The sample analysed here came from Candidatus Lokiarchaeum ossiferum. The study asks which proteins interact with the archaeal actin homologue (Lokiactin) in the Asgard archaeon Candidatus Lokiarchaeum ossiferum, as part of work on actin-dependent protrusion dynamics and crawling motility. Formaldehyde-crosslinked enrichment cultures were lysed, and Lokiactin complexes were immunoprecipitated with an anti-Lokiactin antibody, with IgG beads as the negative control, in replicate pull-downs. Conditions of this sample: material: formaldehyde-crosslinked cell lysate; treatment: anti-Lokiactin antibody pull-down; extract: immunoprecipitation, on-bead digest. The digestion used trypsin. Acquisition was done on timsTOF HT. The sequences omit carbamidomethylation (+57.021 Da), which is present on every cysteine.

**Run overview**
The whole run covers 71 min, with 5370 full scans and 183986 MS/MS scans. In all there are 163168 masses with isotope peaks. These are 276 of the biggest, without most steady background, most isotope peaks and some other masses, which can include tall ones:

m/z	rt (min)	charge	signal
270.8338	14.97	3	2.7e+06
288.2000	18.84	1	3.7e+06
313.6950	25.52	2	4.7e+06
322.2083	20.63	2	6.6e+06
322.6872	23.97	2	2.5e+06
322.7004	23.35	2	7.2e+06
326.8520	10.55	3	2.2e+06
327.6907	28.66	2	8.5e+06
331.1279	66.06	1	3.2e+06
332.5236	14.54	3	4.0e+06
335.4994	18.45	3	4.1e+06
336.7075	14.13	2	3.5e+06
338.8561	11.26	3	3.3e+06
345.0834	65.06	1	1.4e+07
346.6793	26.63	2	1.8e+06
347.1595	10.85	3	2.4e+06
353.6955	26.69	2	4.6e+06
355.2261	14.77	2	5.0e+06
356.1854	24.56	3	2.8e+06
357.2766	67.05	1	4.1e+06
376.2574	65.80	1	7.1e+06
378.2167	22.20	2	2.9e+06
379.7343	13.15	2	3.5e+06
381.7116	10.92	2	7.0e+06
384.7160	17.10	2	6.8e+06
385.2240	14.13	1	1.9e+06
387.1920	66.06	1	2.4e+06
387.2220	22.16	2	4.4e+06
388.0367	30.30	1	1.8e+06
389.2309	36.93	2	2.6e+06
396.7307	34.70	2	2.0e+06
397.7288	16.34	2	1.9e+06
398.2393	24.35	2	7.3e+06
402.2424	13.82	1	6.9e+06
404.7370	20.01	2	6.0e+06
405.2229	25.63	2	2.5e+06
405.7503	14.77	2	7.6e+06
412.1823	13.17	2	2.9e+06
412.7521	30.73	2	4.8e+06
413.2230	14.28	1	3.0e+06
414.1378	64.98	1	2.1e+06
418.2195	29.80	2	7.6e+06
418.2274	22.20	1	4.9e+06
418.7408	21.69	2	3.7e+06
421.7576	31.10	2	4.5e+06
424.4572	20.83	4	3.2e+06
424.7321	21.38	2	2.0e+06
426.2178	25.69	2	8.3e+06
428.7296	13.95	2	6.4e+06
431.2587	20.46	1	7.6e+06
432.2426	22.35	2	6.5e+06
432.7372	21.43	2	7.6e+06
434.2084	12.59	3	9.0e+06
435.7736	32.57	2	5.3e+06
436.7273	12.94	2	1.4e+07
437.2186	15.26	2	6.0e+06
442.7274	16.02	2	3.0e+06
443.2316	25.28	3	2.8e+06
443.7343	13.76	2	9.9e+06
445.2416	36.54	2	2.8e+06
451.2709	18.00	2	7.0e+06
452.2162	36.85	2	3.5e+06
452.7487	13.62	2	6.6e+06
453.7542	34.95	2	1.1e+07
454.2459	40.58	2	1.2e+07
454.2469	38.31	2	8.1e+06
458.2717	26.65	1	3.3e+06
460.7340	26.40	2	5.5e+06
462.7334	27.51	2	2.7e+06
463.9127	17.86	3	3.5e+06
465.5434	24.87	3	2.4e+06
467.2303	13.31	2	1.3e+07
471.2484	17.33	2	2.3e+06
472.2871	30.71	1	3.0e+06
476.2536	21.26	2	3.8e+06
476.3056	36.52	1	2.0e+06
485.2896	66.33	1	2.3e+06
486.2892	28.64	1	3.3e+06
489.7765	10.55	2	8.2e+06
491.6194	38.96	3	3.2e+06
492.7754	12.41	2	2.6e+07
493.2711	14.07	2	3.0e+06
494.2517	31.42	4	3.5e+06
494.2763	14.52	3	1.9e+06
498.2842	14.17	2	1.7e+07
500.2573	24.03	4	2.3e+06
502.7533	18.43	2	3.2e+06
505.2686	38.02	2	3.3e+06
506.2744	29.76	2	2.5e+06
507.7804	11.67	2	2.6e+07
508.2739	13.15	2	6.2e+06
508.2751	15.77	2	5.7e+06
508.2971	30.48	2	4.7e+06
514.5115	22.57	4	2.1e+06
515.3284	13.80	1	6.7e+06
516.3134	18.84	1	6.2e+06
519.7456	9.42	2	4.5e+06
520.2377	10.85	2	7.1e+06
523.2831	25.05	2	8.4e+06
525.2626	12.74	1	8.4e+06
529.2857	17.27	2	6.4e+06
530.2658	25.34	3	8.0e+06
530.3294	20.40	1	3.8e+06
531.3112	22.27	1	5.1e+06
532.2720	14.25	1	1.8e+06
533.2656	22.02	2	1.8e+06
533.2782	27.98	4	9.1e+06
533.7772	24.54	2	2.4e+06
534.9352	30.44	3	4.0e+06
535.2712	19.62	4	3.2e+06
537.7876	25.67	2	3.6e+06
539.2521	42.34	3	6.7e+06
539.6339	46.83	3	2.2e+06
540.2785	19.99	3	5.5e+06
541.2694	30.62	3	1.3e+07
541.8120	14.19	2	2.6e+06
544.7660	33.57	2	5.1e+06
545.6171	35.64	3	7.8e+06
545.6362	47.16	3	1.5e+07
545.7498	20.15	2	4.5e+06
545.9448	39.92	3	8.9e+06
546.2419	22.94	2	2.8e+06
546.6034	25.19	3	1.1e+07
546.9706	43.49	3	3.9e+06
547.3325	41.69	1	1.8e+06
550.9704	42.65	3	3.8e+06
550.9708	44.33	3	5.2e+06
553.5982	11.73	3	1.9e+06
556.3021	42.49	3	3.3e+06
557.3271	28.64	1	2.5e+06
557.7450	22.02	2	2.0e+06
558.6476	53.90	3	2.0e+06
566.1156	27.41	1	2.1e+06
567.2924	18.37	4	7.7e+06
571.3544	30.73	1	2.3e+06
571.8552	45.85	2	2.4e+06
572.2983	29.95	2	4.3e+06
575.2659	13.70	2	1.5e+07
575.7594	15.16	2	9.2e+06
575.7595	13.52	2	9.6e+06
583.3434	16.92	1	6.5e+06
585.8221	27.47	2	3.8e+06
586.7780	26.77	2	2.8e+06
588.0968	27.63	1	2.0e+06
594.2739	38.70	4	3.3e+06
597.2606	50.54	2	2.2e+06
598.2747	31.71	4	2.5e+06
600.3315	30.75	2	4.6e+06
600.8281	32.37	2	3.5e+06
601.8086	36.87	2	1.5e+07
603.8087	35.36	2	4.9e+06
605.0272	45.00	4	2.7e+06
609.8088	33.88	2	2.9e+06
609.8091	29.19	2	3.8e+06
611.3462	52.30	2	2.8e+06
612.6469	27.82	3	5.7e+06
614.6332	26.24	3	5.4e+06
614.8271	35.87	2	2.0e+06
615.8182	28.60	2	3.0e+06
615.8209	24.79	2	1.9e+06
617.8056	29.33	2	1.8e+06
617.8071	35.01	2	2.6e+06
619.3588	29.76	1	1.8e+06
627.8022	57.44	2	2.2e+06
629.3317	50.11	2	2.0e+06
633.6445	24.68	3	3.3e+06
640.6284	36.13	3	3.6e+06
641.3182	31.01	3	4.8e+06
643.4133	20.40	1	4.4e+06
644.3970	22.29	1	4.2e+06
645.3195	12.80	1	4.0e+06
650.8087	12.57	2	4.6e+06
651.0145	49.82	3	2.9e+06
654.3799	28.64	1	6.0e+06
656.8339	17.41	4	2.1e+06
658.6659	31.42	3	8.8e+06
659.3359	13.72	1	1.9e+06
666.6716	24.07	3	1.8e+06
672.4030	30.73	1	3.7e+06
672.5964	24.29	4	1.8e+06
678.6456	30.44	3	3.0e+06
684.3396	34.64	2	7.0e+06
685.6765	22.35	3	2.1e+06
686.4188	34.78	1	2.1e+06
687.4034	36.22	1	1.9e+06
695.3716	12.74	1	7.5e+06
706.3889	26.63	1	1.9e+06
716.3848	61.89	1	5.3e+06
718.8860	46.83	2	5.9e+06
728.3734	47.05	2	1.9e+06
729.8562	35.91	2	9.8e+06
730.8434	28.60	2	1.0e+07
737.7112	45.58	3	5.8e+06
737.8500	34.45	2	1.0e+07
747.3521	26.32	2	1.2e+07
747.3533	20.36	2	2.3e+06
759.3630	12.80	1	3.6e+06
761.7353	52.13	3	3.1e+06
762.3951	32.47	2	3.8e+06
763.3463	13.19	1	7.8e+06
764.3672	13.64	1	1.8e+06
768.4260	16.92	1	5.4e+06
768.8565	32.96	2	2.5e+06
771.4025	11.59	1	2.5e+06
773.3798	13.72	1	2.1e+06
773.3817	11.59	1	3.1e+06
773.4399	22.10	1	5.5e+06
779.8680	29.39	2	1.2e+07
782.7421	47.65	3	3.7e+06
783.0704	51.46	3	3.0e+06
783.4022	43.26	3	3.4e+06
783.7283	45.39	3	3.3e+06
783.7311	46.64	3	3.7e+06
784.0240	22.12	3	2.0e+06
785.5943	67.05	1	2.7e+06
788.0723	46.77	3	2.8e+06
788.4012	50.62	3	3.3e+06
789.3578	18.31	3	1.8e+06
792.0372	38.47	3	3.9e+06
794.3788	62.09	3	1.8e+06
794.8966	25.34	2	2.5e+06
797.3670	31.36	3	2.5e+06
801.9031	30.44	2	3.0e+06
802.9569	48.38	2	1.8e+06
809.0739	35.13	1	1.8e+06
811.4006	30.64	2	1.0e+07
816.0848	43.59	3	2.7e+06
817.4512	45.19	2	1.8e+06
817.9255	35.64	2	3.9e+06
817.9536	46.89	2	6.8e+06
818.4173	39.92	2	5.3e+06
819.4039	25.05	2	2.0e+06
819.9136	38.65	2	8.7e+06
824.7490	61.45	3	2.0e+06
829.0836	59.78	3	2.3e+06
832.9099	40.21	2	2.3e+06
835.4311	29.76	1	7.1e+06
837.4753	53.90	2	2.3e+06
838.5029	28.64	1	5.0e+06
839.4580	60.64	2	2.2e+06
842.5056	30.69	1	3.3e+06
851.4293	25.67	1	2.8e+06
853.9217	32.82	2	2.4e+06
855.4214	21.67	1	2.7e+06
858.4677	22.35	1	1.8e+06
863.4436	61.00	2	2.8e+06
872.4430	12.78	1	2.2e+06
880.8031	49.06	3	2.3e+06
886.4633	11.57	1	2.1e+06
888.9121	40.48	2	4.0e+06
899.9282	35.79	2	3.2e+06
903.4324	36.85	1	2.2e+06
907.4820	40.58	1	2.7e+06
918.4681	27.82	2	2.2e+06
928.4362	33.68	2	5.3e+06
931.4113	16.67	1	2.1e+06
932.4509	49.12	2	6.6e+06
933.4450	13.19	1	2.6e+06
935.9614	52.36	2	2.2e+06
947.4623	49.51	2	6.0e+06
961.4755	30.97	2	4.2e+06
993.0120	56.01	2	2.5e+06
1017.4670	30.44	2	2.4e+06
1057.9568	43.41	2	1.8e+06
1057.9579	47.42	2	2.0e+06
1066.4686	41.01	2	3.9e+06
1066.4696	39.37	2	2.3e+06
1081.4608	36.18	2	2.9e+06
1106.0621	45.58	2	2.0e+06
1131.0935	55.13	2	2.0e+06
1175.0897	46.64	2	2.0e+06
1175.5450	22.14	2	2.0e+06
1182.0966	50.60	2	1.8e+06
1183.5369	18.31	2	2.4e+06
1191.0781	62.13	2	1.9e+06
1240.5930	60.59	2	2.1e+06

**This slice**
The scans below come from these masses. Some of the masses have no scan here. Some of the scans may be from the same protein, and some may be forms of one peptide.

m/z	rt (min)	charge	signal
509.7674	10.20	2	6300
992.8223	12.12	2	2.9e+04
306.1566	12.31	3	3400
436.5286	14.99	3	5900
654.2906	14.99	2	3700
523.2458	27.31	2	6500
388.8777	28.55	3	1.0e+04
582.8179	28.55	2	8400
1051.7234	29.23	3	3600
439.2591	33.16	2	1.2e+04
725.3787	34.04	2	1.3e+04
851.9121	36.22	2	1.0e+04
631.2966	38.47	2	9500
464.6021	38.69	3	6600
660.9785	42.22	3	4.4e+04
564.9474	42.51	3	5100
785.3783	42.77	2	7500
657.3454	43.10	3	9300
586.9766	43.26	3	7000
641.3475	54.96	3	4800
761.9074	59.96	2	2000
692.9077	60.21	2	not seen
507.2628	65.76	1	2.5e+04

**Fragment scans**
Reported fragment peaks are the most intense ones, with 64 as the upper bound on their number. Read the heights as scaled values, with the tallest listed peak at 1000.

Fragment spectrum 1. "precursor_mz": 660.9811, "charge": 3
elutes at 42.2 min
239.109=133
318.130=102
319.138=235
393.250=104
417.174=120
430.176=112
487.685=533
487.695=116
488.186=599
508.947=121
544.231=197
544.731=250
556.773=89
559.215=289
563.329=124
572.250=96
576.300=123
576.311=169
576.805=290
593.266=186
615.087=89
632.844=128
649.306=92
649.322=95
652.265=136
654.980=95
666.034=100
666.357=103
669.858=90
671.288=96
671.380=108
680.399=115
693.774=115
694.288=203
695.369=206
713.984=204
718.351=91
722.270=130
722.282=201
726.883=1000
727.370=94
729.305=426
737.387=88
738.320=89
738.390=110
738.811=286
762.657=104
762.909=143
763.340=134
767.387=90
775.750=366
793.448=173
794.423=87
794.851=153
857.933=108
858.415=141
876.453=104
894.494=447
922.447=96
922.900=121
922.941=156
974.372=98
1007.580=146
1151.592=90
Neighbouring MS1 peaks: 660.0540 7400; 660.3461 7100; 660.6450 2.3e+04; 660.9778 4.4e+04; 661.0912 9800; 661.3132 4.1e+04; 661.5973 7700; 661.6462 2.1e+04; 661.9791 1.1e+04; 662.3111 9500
Candidate: HEYEYHDITDTAIFVK, 99%
Peak identities:
ion	m/z
y3	393.250
y7	793.448
y8	894.494
y9	1007.580
y14++	857.933
y15++	922.447
b3	430.176
b4	559.215
b5	722.282
b7	974.372
b7++	487.685
b8++	544.231
b10++	652.265
b12++	738.320
b13++	794.851
y13-H2O++	767.387
b11-H2O++	693.774
b12-H2O++	729.305
a5	694.288
prec-H2O+++	654.980
int(TDT)	318.130
b7++ M+1	488.186
b8++ M+1	544.731
y15++ M+1	922.941

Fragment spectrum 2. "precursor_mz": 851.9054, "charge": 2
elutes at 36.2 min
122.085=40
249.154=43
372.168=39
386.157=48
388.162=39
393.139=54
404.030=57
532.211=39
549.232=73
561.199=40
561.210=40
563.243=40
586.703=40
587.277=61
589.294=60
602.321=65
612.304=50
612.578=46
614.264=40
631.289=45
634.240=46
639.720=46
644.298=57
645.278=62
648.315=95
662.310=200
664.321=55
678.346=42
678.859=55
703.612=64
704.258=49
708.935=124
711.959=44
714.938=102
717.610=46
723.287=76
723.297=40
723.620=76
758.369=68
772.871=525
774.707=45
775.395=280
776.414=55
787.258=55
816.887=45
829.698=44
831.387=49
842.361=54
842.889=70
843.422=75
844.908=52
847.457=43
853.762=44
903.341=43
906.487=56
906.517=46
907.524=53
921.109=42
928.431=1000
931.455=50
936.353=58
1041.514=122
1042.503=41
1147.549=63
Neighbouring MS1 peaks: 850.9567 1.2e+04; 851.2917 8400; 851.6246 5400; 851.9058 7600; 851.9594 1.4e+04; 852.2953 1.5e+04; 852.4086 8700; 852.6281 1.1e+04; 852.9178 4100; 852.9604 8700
Candidate: GVNDYIIPQGCQNPK, 90%
Peak identities:
ion	m/z
y7	831.387
y8	928.431
y9	1041.514
b5	549.232
b6	662.310
b7	775.395
b5-NH3	532.211
b6-H2O	644.298
b6-NH3	645.278
b7-NH3	758.369
int(NDY)	393.139

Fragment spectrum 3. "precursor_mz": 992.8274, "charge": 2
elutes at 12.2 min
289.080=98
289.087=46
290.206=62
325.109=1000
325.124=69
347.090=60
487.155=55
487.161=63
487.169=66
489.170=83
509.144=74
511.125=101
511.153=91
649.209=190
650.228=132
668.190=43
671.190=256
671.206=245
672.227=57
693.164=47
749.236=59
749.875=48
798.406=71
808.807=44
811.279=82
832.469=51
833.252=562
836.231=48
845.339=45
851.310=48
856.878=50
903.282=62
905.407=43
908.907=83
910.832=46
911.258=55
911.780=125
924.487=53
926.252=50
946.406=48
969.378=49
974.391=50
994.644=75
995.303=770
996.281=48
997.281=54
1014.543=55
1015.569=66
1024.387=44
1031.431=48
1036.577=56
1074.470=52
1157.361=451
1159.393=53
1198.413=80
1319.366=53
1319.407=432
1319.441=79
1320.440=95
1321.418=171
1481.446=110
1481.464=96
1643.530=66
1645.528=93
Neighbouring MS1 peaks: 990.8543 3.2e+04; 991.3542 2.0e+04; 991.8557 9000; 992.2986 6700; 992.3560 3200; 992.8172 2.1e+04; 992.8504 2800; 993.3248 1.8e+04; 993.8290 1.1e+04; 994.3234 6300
Candidate: no peptide assigned

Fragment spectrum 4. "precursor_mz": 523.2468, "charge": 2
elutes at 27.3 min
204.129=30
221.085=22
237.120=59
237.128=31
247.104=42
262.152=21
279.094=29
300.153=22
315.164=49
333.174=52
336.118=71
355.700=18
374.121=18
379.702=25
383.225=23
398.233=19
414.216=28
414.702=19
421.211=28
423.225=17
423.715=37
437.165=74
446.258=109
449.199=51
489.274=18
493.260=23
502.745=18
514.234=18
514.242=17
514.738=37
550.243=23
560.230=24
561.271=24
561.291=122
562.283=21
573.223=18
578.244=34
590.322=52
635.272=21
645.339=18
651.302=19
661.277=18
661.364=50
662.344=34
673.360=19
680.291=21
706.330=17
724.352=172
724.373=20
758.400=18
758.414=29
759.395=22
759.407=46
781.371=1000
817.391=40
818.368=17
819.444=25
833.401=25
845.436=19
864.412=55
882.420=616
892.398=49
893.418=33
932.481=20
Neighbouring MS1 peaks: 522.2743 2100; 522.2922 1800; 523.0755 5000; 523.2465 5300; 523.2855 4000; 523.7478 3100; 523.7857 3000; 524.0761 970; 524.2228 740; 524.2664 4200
Candidate: YTGYDLEGK, 99%
Peak identities:
ion	m/z
y3	333.174
y4	446.258
y5	561.291
y6	724.352
y7	781.371
y8	882.420
y3-H2O	315.164
y6-H2O	706.330
y8-H2O	864.412
b2-H2O	247.104
a2	237.120
prec-H2O++	514.242
prec-NH3++	514.738
int(LEG)	300.153
int(GYD)	336.118
int(TGYD)	437.165
Likely also present: LSSPATLNSR, charge 2, m/z 523.29; its peaks: y2 262.152, y4 489.274, y5 590.322, y6 661.364, y7 758.414, y9 932.481

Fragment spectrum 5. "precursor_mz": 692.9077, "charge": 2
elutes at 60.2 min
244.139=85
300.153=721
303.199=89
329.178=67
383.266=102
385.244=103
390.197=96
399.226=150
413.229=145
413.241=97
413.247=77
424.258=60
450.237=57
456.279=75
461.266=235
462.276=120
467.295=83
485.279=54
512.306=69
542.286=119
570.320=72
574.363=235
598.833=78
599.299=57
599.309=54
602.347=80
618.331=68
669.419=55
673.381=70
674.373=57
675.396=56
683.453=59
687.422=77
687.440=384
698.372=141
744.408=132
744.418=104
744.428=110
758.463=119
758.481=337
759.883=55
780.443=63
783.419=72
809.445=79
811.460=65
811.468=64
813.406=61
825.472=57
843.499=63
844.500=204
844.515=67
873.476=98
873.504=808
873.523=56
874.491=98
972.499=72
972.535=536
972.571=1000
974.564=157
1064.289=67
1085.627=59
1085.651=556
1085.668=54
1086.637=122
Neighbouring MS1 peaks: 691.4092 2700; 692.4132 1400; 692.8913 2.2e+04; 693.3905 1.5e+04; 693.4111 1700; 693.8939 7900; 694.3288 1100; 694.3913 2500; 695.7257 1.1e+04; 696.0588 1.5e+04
Candidate: ADIIVDALLGTGVK, 99%
Peak identities:
ion	m/z
y3	303.199
y5	461.266
y6	574.363
y7	687.440
y8	758.481
y9	873.504
y10	972.571
y11	1085.651
b3	300.153
b4	413.241
b5	512.306
b7	698.372
b8	811.460
y7-H2O	669.419
a4	385.244
int(IVDA)	399.226

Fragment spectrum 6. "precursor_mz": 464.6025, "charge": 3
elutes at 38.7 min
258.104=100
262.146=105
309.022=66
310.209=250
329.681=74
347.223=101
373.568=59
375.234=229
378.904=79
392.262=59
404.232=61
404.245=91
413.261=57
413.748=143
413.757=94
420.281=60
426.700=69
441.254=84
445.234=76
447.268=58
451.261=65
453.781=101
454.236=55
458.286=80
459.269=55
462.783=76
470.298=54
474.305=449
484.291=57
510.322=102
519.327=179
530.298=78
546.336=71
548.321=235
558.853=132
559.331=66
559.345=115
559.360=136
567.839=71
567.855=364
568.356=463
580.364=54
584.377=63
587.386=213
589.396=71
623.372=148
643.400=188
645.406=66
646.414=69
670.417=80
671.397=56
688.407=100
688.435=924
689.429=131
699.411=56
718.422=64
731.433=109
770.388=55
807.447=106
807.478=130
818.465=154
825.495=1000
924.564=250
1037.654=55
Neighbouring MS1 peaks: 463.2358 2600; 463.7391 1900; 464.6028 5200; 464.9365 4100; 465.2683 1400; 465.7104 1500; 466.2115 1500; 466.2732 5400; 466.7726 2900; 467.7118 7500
Candidate: EQPLVHTIVLSR, 99%
Peak identities:
ion	m/z
y2	262.146
y3	375.234
y4	474.305
y5	587.386
y6	688.435
y7	825.495
y8	924.564
y8++	462.783
y9	1037.654
y9++	519.327
y10++	567.855
y10+++	378.904
b2	258.104
y6-H2O	670.417
y6-NH3	671.397
y7-H2O	807.478
y7-H2O++	404.245
y8-H2O++	453.781
y9-H2O++	510.322
y10-H2O++	558.853
y10-NH3++	559.345
y11-NH3++	623.372
int(PLVH)	447.268
int(PLVHT)	548.321
y10-H2O++ M+1	559.360
y10++ M+1	568.356

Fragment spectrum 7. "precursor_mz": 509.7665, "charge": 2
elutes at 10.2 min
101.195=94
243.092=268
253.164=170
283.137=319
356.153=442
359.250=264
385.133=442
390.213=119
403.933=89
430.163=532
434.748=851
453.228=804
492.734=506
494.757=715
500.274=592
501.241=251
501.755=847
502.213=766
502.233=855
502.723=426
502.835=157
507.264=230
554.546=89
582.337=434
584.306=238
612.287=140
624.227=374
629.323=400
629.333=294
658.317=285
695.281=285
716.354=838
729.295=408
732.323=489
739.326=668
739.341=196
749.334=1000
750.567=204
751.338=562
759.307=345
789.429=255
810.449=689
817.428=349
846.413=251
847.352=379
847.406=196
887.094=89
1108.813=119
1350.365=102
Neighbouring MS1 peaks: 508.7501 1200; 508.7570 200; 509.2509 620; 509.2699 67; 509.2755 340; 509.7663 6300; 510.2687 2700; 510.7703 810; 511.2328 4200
Candidate: IRTEESQR, 80%
Peak identities:
ion	m/z
y3	390.213
y6	749.334
y7++	453.228
b4	500.274
b5	629.323
b6	716.354
y4-H2O	501.241
y4-NH3	502.233
y6-NH3	732.323
b2-NH3	253.164
b5-NH3	612.287

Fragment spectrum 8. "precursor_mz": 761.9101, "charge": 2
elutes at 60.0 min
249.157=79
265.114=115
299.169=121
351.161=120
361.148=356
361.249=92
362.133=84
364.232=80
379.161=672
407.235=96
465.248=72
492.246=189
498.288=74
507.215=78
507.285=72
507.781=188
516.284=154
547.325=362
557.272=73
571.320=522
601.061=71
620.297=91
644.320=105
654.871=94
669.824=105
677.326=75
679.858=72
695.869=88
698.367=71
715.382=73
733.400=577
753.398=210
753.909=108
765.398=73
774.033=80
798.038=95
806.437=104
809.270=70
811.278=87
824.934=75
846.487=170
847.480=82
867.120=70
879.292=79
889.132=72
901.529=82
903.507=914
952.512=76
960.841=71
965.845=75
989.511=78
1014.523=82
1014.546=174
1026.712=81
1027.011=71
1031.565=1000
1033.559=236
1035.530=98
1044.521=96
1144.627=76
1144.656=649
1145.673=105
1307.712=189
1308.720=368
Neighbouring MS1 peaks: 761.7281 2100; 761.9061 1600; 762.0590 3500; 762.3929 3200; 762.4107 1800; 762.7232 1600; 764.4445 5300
Candidate: NTYIQGIWWTLK, 99%
Peak identities:
ion	m/z
y3	361.249
y4	547.325
y5	733.400
y6	846.487
y7	903.507
y8	1031.565
y8++	516.284
y9	1144.656
y10	1307.712
b3	379.161
b4	492.246
b5	620.297
b6	677.326
y5-H2O	715.382
y8-NH3	1014.546
y8-H2O++	507.285
y8-NH3++	507.781
y11-H2O++	695.869
b3-H2O	361.148
b3-NH3	362.133
a3	351.161
prec-NH3++	753.398
int(IQG)	299.169

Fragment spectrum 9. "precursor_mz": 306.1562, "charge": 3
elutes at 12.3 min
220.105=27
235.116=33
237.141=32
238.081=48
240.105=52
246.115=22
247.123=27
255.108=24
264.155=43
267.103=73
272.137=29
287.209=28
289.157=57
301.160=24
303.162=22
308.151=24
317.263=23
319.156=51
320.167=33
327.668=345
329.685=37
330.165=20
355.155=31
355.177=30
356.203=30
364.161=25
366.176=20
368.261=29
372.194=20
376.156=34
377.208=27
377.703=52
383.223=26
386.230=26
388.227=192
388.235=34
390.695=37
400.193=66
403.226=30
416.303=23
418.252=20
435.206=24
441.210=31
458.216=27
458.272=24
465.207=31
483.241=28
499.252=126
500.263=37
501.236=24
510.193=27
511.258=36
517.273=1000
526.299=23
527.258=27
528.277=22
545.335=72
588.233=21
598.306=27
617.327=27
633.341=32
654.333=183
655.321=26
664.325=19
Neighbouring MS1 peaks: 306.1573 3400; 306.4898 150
Candidate: YVHEVNR, 98%
Peak identities:
ion	m/z
y2	289.157
y3	388.227
y4	517.273
y5	654.333
y5++	327.668
y6++	377.208
b3	400.193
y2-NH3	272.137
y5-NH3++	319.156
int(VHE)	366.176

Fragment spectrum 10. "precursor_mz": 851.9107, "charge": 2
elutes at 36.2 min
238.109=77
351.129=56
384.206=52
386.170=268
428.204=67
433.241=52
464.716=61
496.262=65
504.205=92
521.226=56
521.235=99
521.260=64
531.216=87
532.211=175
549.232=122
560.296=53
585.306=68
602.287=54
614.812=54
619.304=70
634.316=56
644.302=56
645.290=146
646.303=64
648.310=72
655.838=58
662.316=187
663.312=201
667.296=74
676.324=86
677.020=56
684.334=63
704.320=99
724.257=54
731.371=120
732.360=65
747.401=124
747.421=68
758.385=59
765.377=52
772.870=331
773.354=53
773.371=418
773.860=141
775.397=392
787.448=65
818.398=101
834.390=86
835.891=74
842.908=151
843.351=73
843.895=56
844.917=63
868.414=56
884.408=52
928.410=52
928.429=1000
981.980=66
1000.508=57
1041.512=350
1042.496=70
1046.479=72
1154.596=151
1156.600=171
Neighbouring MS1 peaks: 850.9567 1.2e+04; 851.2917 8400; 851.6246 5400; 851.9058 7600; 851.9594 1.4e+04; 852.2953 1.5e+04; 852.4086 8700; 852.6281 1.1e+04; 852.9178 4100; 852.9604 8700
The same precursor as scan 2 and at about the same time. Shared peaks include that scan's b5, b6, b7, y8 and y9.
Candidate: GVNDYIIPQGCQNPK, 99%
Peak identities:
ion	m/z
y5	646.303
y8	928.429
y8++	464.716
y9	1041.512
y9++	521.260
y10	1154.596
y13++	773.860
b4	386.170
b5	549.232
b6	662.316
b7	775.397
b9	1000.508
b5-H2O	531.216
b5-NH3	532.211
b6-H2O	644.302
b6-NH3	645.290
a5	521.235
a6	634.316
a7	747.401
prec-H2O++	842.908

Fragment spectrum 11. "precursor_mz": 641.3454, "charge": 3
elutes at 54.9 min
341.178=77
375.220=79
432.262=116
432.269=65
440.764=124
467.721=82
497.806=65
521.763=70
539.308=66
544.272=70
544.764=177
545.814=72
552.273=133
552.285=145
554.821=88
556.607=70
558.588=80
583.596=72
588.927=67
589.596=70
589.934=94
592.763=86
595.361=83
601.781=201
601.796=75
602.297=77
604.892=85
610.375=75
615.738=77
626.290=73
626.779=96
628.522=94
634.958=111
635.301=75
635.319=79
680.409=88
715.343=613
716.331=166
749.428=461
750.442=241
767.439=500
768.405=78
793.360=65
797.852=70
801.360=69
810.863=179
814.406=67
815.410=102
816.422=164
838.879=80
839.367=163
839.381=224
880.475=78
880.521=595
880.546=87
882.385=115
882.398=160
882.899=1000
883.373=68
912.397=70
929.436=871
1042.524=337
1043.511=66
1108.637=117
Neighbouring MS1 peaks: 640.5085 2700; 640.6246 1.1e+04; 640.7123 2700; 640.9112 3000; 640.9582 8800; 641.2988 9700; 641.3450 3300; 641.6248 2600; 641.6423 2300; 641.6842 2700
Candidate: IREPIASIIDVYNQYK, 90%
Peak identities:
ion	m/z
y4	552.273
y5	715.343
y6	814.406
y7	929.436
y8	1042.524
y8++	521.763
b6	680.409
b7	767.439
b8	880.521
b8++	440.764
b10	1108.637
b10++	554.821
y7-NH3	912.397
b7-H2O	749.428
b7-H2O++	375.220
b10-H2O++	545.814

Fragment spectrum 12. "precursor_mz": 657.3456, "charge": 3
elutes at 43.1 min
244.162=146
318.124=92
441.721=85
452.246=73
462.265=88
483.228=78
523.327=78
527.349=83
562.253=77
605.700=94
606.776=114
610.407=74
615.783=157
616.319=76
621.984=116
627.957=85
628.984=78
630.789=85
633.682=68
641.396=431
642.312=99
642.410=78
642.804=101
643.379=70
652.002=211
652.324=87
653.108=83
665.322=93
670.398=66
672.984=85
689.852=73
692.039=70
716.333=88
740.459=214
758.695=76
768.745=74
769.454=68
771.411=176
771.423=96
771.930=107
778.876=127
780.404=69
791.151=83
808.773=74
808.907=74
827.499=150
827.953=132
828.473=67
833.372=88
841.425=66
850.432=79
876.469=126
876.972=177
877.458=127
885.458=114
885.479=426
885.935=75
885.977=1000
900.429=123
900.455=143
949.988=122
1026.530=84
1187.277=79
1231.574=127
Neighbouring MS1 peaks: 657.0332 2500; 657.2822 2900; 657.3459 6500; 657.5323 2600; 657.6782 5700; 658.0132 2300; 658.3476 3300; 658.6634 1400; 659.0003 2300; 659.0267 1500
Candidate: AEDISRLDENSVNLGIPK, 99%
Peak identities:
ion	m/z
y2	244.162
y5	527.349
y6	641.396
y7	740.459
y8	827.499
y14++	771.423
y15++	827.953
y16++	885.479
y17++	949.988
b8	900.455
b11++	615.783
b12++	665.322
b14++	778.876
y9-H2O++	462.265
y16-H2O++	876.469
y16-NH3++	876.972
b8-H2O++	441.721
b11-H2O++	606.776
y14++ M+1	771.930

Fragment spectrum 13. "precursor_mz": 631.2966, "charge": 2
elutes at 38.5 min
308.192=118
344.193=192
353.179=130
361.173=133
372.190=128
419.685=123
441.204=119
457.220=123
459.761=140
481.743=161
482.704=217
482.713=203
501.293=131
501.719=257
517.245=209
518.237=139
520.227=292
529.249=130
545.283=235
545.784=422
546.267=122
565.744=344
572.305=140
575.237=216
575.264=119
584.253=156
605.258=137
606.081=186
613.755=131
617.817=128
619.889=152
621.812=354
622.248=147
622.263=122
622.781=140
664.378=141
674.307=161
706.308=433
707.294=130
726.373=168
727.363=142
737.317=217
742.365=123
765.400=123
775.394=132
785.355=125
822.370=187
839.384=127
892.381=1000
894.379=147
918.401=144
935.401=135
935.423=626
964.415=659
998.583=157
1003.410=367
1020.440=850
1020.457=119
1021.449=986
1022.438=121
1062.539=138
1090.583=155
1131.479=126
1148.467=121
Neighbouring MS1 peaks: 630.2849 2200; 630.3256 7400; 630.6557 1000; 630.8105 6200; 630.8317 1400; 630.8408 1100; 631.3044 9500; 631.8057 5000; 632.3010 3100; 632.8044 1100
Candidate: IQQWWEDEK, 98%
Peak identities:
ion	m/z
y4	520.227
y5	706.308
y6	892.381
y7	1020.440
b5	742.365
y7-NH3	1003.410
y7-H2O++	501.719
y8-NH3	1131.479
y8-H2O++	565.744
b3-NH3	353.179
prec-NH3++	622.781
y7 M+1	1021.449

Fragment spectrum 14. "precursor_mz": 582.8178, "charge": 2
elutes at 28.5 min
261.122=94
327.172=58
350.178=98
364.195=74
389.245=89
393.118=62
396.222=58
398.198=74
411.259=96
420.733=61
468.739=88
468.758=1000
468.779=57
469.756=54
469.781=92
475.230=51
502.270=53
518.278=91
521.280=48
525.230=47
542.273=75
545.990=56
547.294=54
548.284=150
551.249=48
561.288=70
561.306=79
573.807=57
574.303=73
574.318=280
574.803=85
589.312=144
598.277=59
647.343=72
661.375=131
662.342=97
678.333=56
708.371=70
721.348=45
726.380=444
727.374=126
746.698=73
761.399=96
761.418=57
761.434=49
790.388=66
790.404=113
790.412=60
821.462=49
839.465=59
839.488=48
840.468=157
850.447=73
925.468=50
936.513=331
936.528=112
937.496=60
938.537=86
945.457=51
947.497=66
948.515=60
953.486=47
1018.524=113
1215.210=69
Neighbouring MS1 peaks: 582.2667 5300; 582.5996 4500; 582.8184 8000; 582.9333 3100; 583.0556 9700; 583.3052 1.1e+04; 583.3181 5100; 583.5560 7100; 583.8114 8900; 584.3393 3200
Candidate: EVPIHAELEK, 99%
Peak identities:
ion	m/z
y3	389.245
y4	518.278
y5	589.312
y6	726.380
y7	839.465
y8	936.513
y8++	468.758
b6	647.343
b9	1018.524
y6-H2O	708.371
y7-H2O	821.462
prec-H2O++	573.807
prec-NH3++	574.303
int(PIHAE)	548.284
prec-NH3++ M+1	574.803

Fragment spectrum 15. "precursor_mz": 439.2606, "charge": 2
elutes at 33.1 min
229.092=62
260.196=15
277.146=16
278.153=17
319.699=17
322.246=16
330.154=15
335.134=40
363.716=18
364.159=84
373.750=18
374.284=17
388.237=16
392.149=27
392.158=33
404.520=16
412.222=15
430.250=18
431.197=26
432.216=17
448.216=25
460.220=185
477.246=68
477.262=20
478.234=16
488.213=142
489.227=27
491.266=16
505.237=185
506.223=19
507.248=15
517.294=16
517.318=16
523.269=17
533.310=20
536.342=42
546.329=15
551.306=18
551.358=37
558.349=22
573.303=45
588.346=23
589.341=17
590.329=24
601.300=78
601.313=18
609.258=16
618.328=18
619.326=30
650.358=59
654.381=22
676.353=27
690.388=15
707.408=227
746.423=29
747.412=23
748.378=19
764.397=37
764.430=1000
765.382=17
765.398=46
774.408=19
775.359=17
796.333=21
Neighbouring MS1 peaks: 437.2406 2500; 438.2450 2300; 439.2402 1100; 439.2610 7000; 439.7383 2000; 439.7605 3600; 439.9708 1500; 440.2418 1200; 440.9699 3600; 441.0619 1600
Candidate: IGGNYLIK, 70%
Peak identities:
ion	m/z
y2	260.196
y4	536.342
y6	707.408
y7	764.430
b5	505.237
b6	618.328
y6-NH3	690.388
b5-NH3	488.213
b6-NH3	601.300
a5	477.246
a6	590.329
prec-H2O++	430.250
int(GGN)	229.092
int(GNY)	335.134
int(GGNY)	392.158
int(GNYL)	448.216

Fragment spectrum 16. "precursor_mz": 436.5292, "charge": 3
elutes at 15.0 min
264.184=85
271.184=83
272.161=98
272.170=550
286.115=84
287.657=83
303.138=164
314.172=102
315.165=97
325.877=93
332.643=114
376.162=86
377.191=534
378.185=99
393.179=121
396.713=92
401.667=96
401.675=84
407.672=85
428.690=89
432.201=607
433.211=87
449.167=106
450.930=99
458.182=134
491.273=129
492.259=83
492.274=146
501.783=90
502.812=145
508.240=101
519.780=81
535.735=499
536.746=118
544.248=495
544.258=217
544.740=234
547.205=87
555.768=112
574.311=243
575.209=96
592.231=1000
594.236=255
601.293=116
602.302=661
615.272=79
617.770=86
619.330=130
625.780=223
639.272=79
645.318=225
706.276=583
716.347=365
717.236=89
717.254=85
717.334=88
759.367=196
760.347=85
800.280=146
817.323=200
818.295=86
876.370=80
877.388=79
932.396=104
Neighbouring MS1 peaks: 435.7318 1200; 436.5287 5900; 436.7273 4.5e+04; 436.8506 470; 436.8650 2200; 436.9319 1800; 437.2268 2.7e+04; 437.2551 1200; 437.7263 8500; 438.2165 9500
Candidate: GYRPQNCCPR, 99%
Peak identities:
ion	m/z
y2	272.170
y3	432.201
y4	592.231
y5	706.276
y8++	544.248
y9++	625.780
b3	377.191
b5	602.302
b6	716.347
b7	876.370
y4-NH3	575.209
y8-NH3++	535.735
a5	574.311

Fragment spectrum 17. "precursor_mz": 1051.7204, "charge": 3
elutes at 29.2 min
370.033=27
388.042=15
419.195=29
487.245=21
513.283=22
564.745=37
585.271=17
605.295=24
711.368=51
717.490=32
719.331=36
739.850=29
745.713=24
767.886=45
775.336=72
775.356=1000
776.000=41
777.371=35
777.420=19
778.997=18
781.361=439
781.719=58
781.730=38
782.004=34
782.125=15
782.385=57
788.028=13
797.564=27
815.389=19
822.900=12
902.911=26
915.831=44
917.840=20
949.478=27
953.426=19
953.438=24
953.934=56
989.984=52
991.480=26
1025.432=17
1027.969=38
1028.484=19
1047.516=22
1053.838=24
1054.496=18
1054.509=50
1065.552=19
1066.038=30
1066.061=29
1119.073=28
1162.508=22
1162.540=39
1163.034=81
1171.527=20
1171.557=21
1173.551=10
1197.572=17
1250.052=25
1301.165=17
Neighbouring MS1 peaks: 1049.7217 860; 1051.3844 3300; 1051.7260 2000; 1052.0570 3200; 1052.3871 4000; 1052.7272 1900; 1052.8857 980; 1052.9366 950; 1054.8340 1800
Candidate: unassigned

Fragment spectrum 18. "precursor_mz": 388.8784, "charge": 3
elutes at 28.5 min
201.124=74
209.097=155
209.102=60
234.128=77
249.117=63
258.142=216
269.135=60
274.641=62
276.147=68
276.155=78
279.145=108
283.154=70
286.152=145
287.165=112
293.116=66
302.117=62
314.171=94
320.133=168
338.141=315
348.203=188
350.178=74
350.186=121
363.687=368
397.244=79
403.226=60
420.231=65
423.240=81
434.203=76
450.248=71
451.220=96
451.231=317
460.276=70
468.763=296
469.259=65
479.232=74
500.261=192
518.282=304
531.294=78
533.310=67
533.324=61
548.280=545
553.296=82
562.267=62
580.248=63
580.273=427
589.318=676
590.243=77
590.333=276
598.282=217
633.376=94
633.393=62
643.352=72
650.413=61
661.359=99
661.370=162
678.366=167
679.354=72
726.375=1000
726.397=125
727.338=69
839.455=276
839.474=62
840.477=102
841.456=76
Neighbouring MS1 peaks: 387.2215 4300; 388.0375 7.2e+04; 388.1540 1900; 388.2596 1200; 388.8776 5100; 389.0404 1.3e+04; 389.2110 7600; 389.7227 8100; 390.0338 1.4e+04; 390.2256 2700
The same neutral mass as scan 14, at another charge and at about the same time. The peaks in common include that scan's y4, y5, y6, y7 and y8++.
Candidate: EVPIHAELEK, 99%
Peak identities:
ion	m/z
y2	276.155
y4	518.282
y5	589.318
y6	726.375
y6++	363.687
y7	839.455
y7++	420.231
y8++	468.763
y2-H2O	258.142
a2	201.124
int(AEL)	314.171
int(PIH)	348.203
int(IHAE)	451.231
int(PIHAE)	548.280

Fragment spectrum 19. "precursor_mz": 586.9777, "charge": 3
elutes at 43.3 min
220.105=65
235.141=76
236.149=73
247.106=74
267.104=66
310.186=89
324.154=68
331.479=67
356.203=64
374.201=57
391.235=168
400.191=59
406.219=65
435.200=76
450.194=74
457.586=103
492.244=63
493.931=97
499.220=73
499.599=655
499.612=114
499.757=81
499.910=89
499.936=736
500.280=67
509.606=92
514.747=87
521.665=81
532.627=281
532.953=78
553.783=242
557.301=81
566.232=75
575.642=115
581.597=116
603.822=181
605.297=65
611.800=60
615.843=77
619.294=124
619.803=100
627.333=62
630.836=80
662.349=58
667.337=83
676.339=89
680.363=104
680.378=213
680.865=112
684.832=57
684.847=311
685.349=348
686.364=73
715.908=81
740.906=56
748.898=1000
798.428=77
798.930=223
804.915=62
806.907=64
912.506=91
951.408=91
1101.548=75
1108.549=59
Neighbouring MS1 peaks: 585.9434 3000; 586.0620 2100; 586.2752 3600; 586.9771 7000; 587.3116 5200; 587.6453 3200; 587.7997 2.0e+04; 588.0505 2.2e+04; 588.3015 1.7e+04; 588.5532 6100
Against scan 9, the neutral mass is about 842.46 Da heavier. Recurring here: that scan's b3. Shifted by that mass, divided by the ion's charge: that scan's y5++ to 748.898 (y12++ here), y6++ to 798.428 (y13++ here).
Candidate: YVHEVNREIIDMLK, 99%
Peak identities:
ion	m/z
y3	391.235
y10++	615.843
y11++	680.363
y12++	748.898
y12+++	499.599
y13++	798.428
b3	400.191
b10++	627.333
b11++	684.847
b13++	806.907
y8-H2O++	500.280
y9-H2O++	557.301
b11-NH3++	676.339
a2	235.141
y11++ M+1	680.865
b11++ M+1	685.349

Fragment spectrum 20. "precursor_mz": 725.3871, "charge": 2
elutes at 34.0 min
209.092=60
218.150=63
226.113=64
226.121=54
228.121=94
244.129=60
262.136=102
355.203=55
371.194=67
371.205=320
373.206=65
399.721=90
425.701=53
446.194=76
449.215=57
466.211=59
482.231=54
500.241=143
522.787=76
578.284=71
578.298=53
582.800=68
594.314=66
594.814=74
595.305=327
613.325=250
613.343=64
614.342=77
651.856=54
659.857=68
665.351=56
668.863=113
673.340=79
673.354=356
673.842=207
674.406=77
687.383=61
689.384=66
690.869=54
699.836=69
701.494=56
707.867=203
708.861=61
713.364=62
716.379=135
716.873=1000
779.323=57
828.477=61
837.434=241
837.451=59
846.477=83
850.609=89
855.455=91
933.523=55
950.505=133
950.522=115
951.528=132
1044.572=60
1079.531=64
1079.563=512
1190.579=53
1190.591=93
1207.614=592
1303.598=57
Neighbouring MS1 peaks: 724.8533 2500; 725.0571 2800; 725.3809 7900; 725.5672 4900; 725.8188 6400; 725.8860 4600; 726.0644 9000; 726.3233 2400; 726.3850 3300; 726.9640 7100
Candidate: NKQEILEYGLDK, 99%
Peak identities:
ion	m/z
y2	262.136
y5	595.305
y7	837.434
y8	950.522
y9	1079.563
y10	1207.614
b3	371.205
b4	500.241
b5	613.325
b7	855.455
b10++	594.814
y2-H2O	244.129
y5-NH3	578.284
y10-NH3	1190.591
y11-NH3++	659.857
b2-NH3	226.121
b4-H2O	482.231
b6-NH3++	355.203
b7-H2O	837.451
prec-H2O++	716.379
prec-NH3++	716.873
y8 M+1	951.528

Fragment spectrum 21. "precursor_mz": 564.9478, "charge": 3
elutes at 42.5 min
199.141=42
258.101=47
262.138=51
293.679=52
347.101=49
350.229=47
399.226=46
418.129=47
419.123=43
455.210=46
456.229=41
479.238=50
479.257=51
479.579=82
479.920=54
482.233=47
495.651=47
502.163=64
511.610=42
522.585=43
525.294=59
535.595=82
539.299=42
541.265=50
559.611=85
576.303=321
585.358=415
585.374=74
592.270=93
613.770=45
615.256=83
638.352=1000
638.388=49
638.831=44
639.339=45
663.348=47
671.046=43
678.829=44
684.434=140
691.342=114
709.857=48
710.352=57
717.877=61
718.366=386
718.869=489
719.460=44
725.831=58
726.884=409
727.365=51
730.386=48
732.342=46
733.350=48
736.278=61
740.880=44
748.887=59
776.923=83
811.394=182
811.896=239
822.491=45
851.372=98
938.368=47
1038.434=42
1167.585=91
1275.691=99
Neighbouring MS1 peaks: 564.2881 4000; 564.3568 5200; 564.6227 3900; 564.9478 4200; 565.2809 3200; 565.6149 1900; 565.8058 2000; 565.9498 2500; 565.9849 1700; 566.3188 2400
Candidate: AGECPEDLHVPIIDK, 99%
Peak identities:
ion	m/z
y2	262.138
y5	585.358
y6	684.434
y9++	525.294
y11	1275.691
y11++	638.352
y12++	718.366
y14++	811.394
y14+++	541.265
y12-NH3++	709.857
int(GEC)	347.101
int(PEDL)	455.210
int(PEDLH)	592.270
int(PEDLHV)	691.342
y12++ M+1	718.869
y14++ M+1	811.896

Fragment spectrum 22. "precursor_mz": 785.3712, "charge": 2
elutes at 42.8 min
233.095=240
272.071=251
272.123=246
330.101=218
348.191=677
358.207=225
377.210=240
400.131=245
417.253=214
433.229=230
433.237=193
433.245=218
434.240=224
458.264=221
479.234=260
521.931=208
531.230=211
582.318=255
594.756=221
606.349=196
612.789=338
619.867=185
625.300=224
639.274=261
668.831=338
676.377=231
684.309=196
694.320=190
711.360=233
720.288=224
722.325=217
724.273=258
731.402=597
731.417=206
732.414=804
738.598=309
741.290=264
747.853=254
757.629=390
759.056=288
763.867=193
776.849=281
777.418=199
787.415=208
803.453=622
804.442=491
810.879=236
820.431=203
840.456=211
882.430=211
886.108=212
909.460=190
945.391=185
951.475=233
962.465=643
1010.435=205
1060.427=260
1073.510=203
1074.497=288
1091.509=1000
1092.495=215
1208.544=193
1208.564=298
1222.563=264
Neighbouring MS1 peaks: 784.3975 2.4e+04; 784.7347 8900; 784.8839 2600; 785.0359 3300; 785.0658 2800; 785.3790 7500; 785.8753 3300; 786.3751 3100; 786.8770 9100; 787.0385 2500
Candidate: SFLMECAGLQATNK, 90%
Peak identities:
ion	m/z
y4	433.237
y7	731.402
y9	962.465
y10	1091.509
y11	1222.563
b3	348.191
b4	479.234
b11	1208.544
y10-H2O	1073.510
y10-NH3	1074.497
prec-NH3++	776.849

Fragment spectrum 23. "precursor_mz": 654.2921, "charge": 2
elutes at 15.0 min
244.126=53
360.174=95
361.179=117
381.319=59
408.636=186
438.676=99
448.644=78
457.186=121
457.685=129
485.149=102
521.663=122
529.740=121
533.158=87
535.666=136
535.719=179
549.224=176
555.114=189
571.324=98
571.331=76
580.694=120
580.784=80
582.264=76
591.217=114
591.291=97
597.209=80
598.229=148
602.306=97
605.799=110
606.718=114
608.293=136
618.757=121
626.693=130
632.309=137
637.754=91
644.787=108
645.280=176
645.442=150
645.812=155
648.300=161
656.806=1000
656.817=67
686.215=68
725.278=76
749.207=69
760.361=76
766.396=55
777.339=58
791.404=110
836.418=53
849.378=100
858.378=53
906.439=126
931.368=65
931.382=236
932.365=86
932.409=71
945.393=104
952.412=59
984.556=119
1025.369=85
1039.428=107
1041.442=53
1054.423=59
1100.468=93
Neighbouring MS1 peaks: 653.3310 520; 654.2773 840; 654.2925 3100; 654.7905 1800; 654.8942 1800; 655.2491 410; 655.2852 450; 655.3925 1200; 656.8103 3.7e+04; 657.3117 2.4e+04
Candidate: GYRPQNCCPR, 60%
Peak identities:
ion	m/z
y7	931.382
b5	602.306
y7-NH3++	457.685
b7-H2O	858.378
prec-H2O++	645.280

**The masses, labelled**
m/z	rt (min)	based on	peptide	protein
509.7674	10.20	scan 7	IRTEESQR (uncertain)	nnrE, if the peptide is right
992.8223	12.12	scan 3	unknown	-
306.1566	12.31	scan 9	YVHEVNR	Isoleucine--tRNA ligase (A0ABY6HXU0)
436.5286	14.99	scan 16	GYRPQNCCPR	Isoleucine--tRNA ligase (A0ABY6HXU0)
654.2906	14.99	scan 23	GYRPQNCCPR (uncertain)	Isoleucine--tRNA ligase (A0ABY6HXU0), if the peptide is right
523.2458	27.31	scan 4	YTGYDLEGK	Isoleucine--tRNA ligase (A0ABY6HXU0)
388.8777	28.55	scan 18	EVPIHAELEK	Isoleucine--tRNA ligase (A0ABY6HXU0)
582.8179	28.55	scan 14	EVPIHAELEK	Isoleucine--tRNA ligase (A0ABY6HXU0)
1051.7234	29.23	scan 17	unknown	-
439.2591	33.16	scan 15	IGGNYLIK (uncertain)	nnrE, if the peptide is right
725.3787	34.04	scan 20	NKQEILEYGLDK	Isoleucine--tRNA ligase (A0ABY6HXU0)
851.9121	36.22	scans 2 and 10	GVNDYIIPQGCQNPK	nnrE
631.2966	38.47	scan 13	IQQWWEDEK	Isoleucine--tRNA ligase (A0ABY6HXU0)
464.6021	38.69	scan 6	EQPLVHTIVLSR	Isoleucine--tRNA ligase (A0ABY6HXU0)
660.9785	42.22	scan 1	HEYEYHDITDTAIFVK	Isoleucine--tRNA ligase (A0ABY6HXU0)
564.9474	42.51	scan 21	AGECPEDLHVPIIDK	Isoleucine--tRNA ligase (A0ABY6HXU0)
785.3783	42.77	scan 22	SFLMECAGLQATNK	nnrE
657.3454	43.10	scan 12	AEDISRLDENSVNLGIPK	nnrE
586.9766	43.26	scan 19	YVHEVNREIIDMLK	Isoleucine--tRNA ligase (A0ABY6HXU0)
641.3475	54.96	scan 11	IREPIASIIDVYNQYK	nnrE
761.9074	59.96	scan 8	NTYIQGIWWTLK	Isoleucine--tRNA ligase (A0ABY6HXU0)
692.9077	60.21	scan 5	ADIIVDALLGTGVK	nnrE
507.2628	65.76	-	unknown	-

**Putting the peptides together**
- Scans 1, 4, 6, 8, 9, 13, 14, 16, 18, 19, 20 and 21: 11 peptides of Isoleucine--tRNA ligase (NEF87_004628, A0ABY6HXU0). These scans cover residues 16-24, 102-113, 152-163, 174-183, 191-206, 282-290, 299-320, 375-388 and 499-513 of its 1087 residues. Scan 23 may belong here too.
- Scans 2, 5, 10, 11, 12 and 22: 5 peptides of Bifunctional NAD(P)H-hydrate repair enzyme (nnrE, A0ABY6HX01). These scans cover residues 11-42, 133-146, 149-164 and 425-439 of its 518 residues. Scans 7 and 15 may belong here too.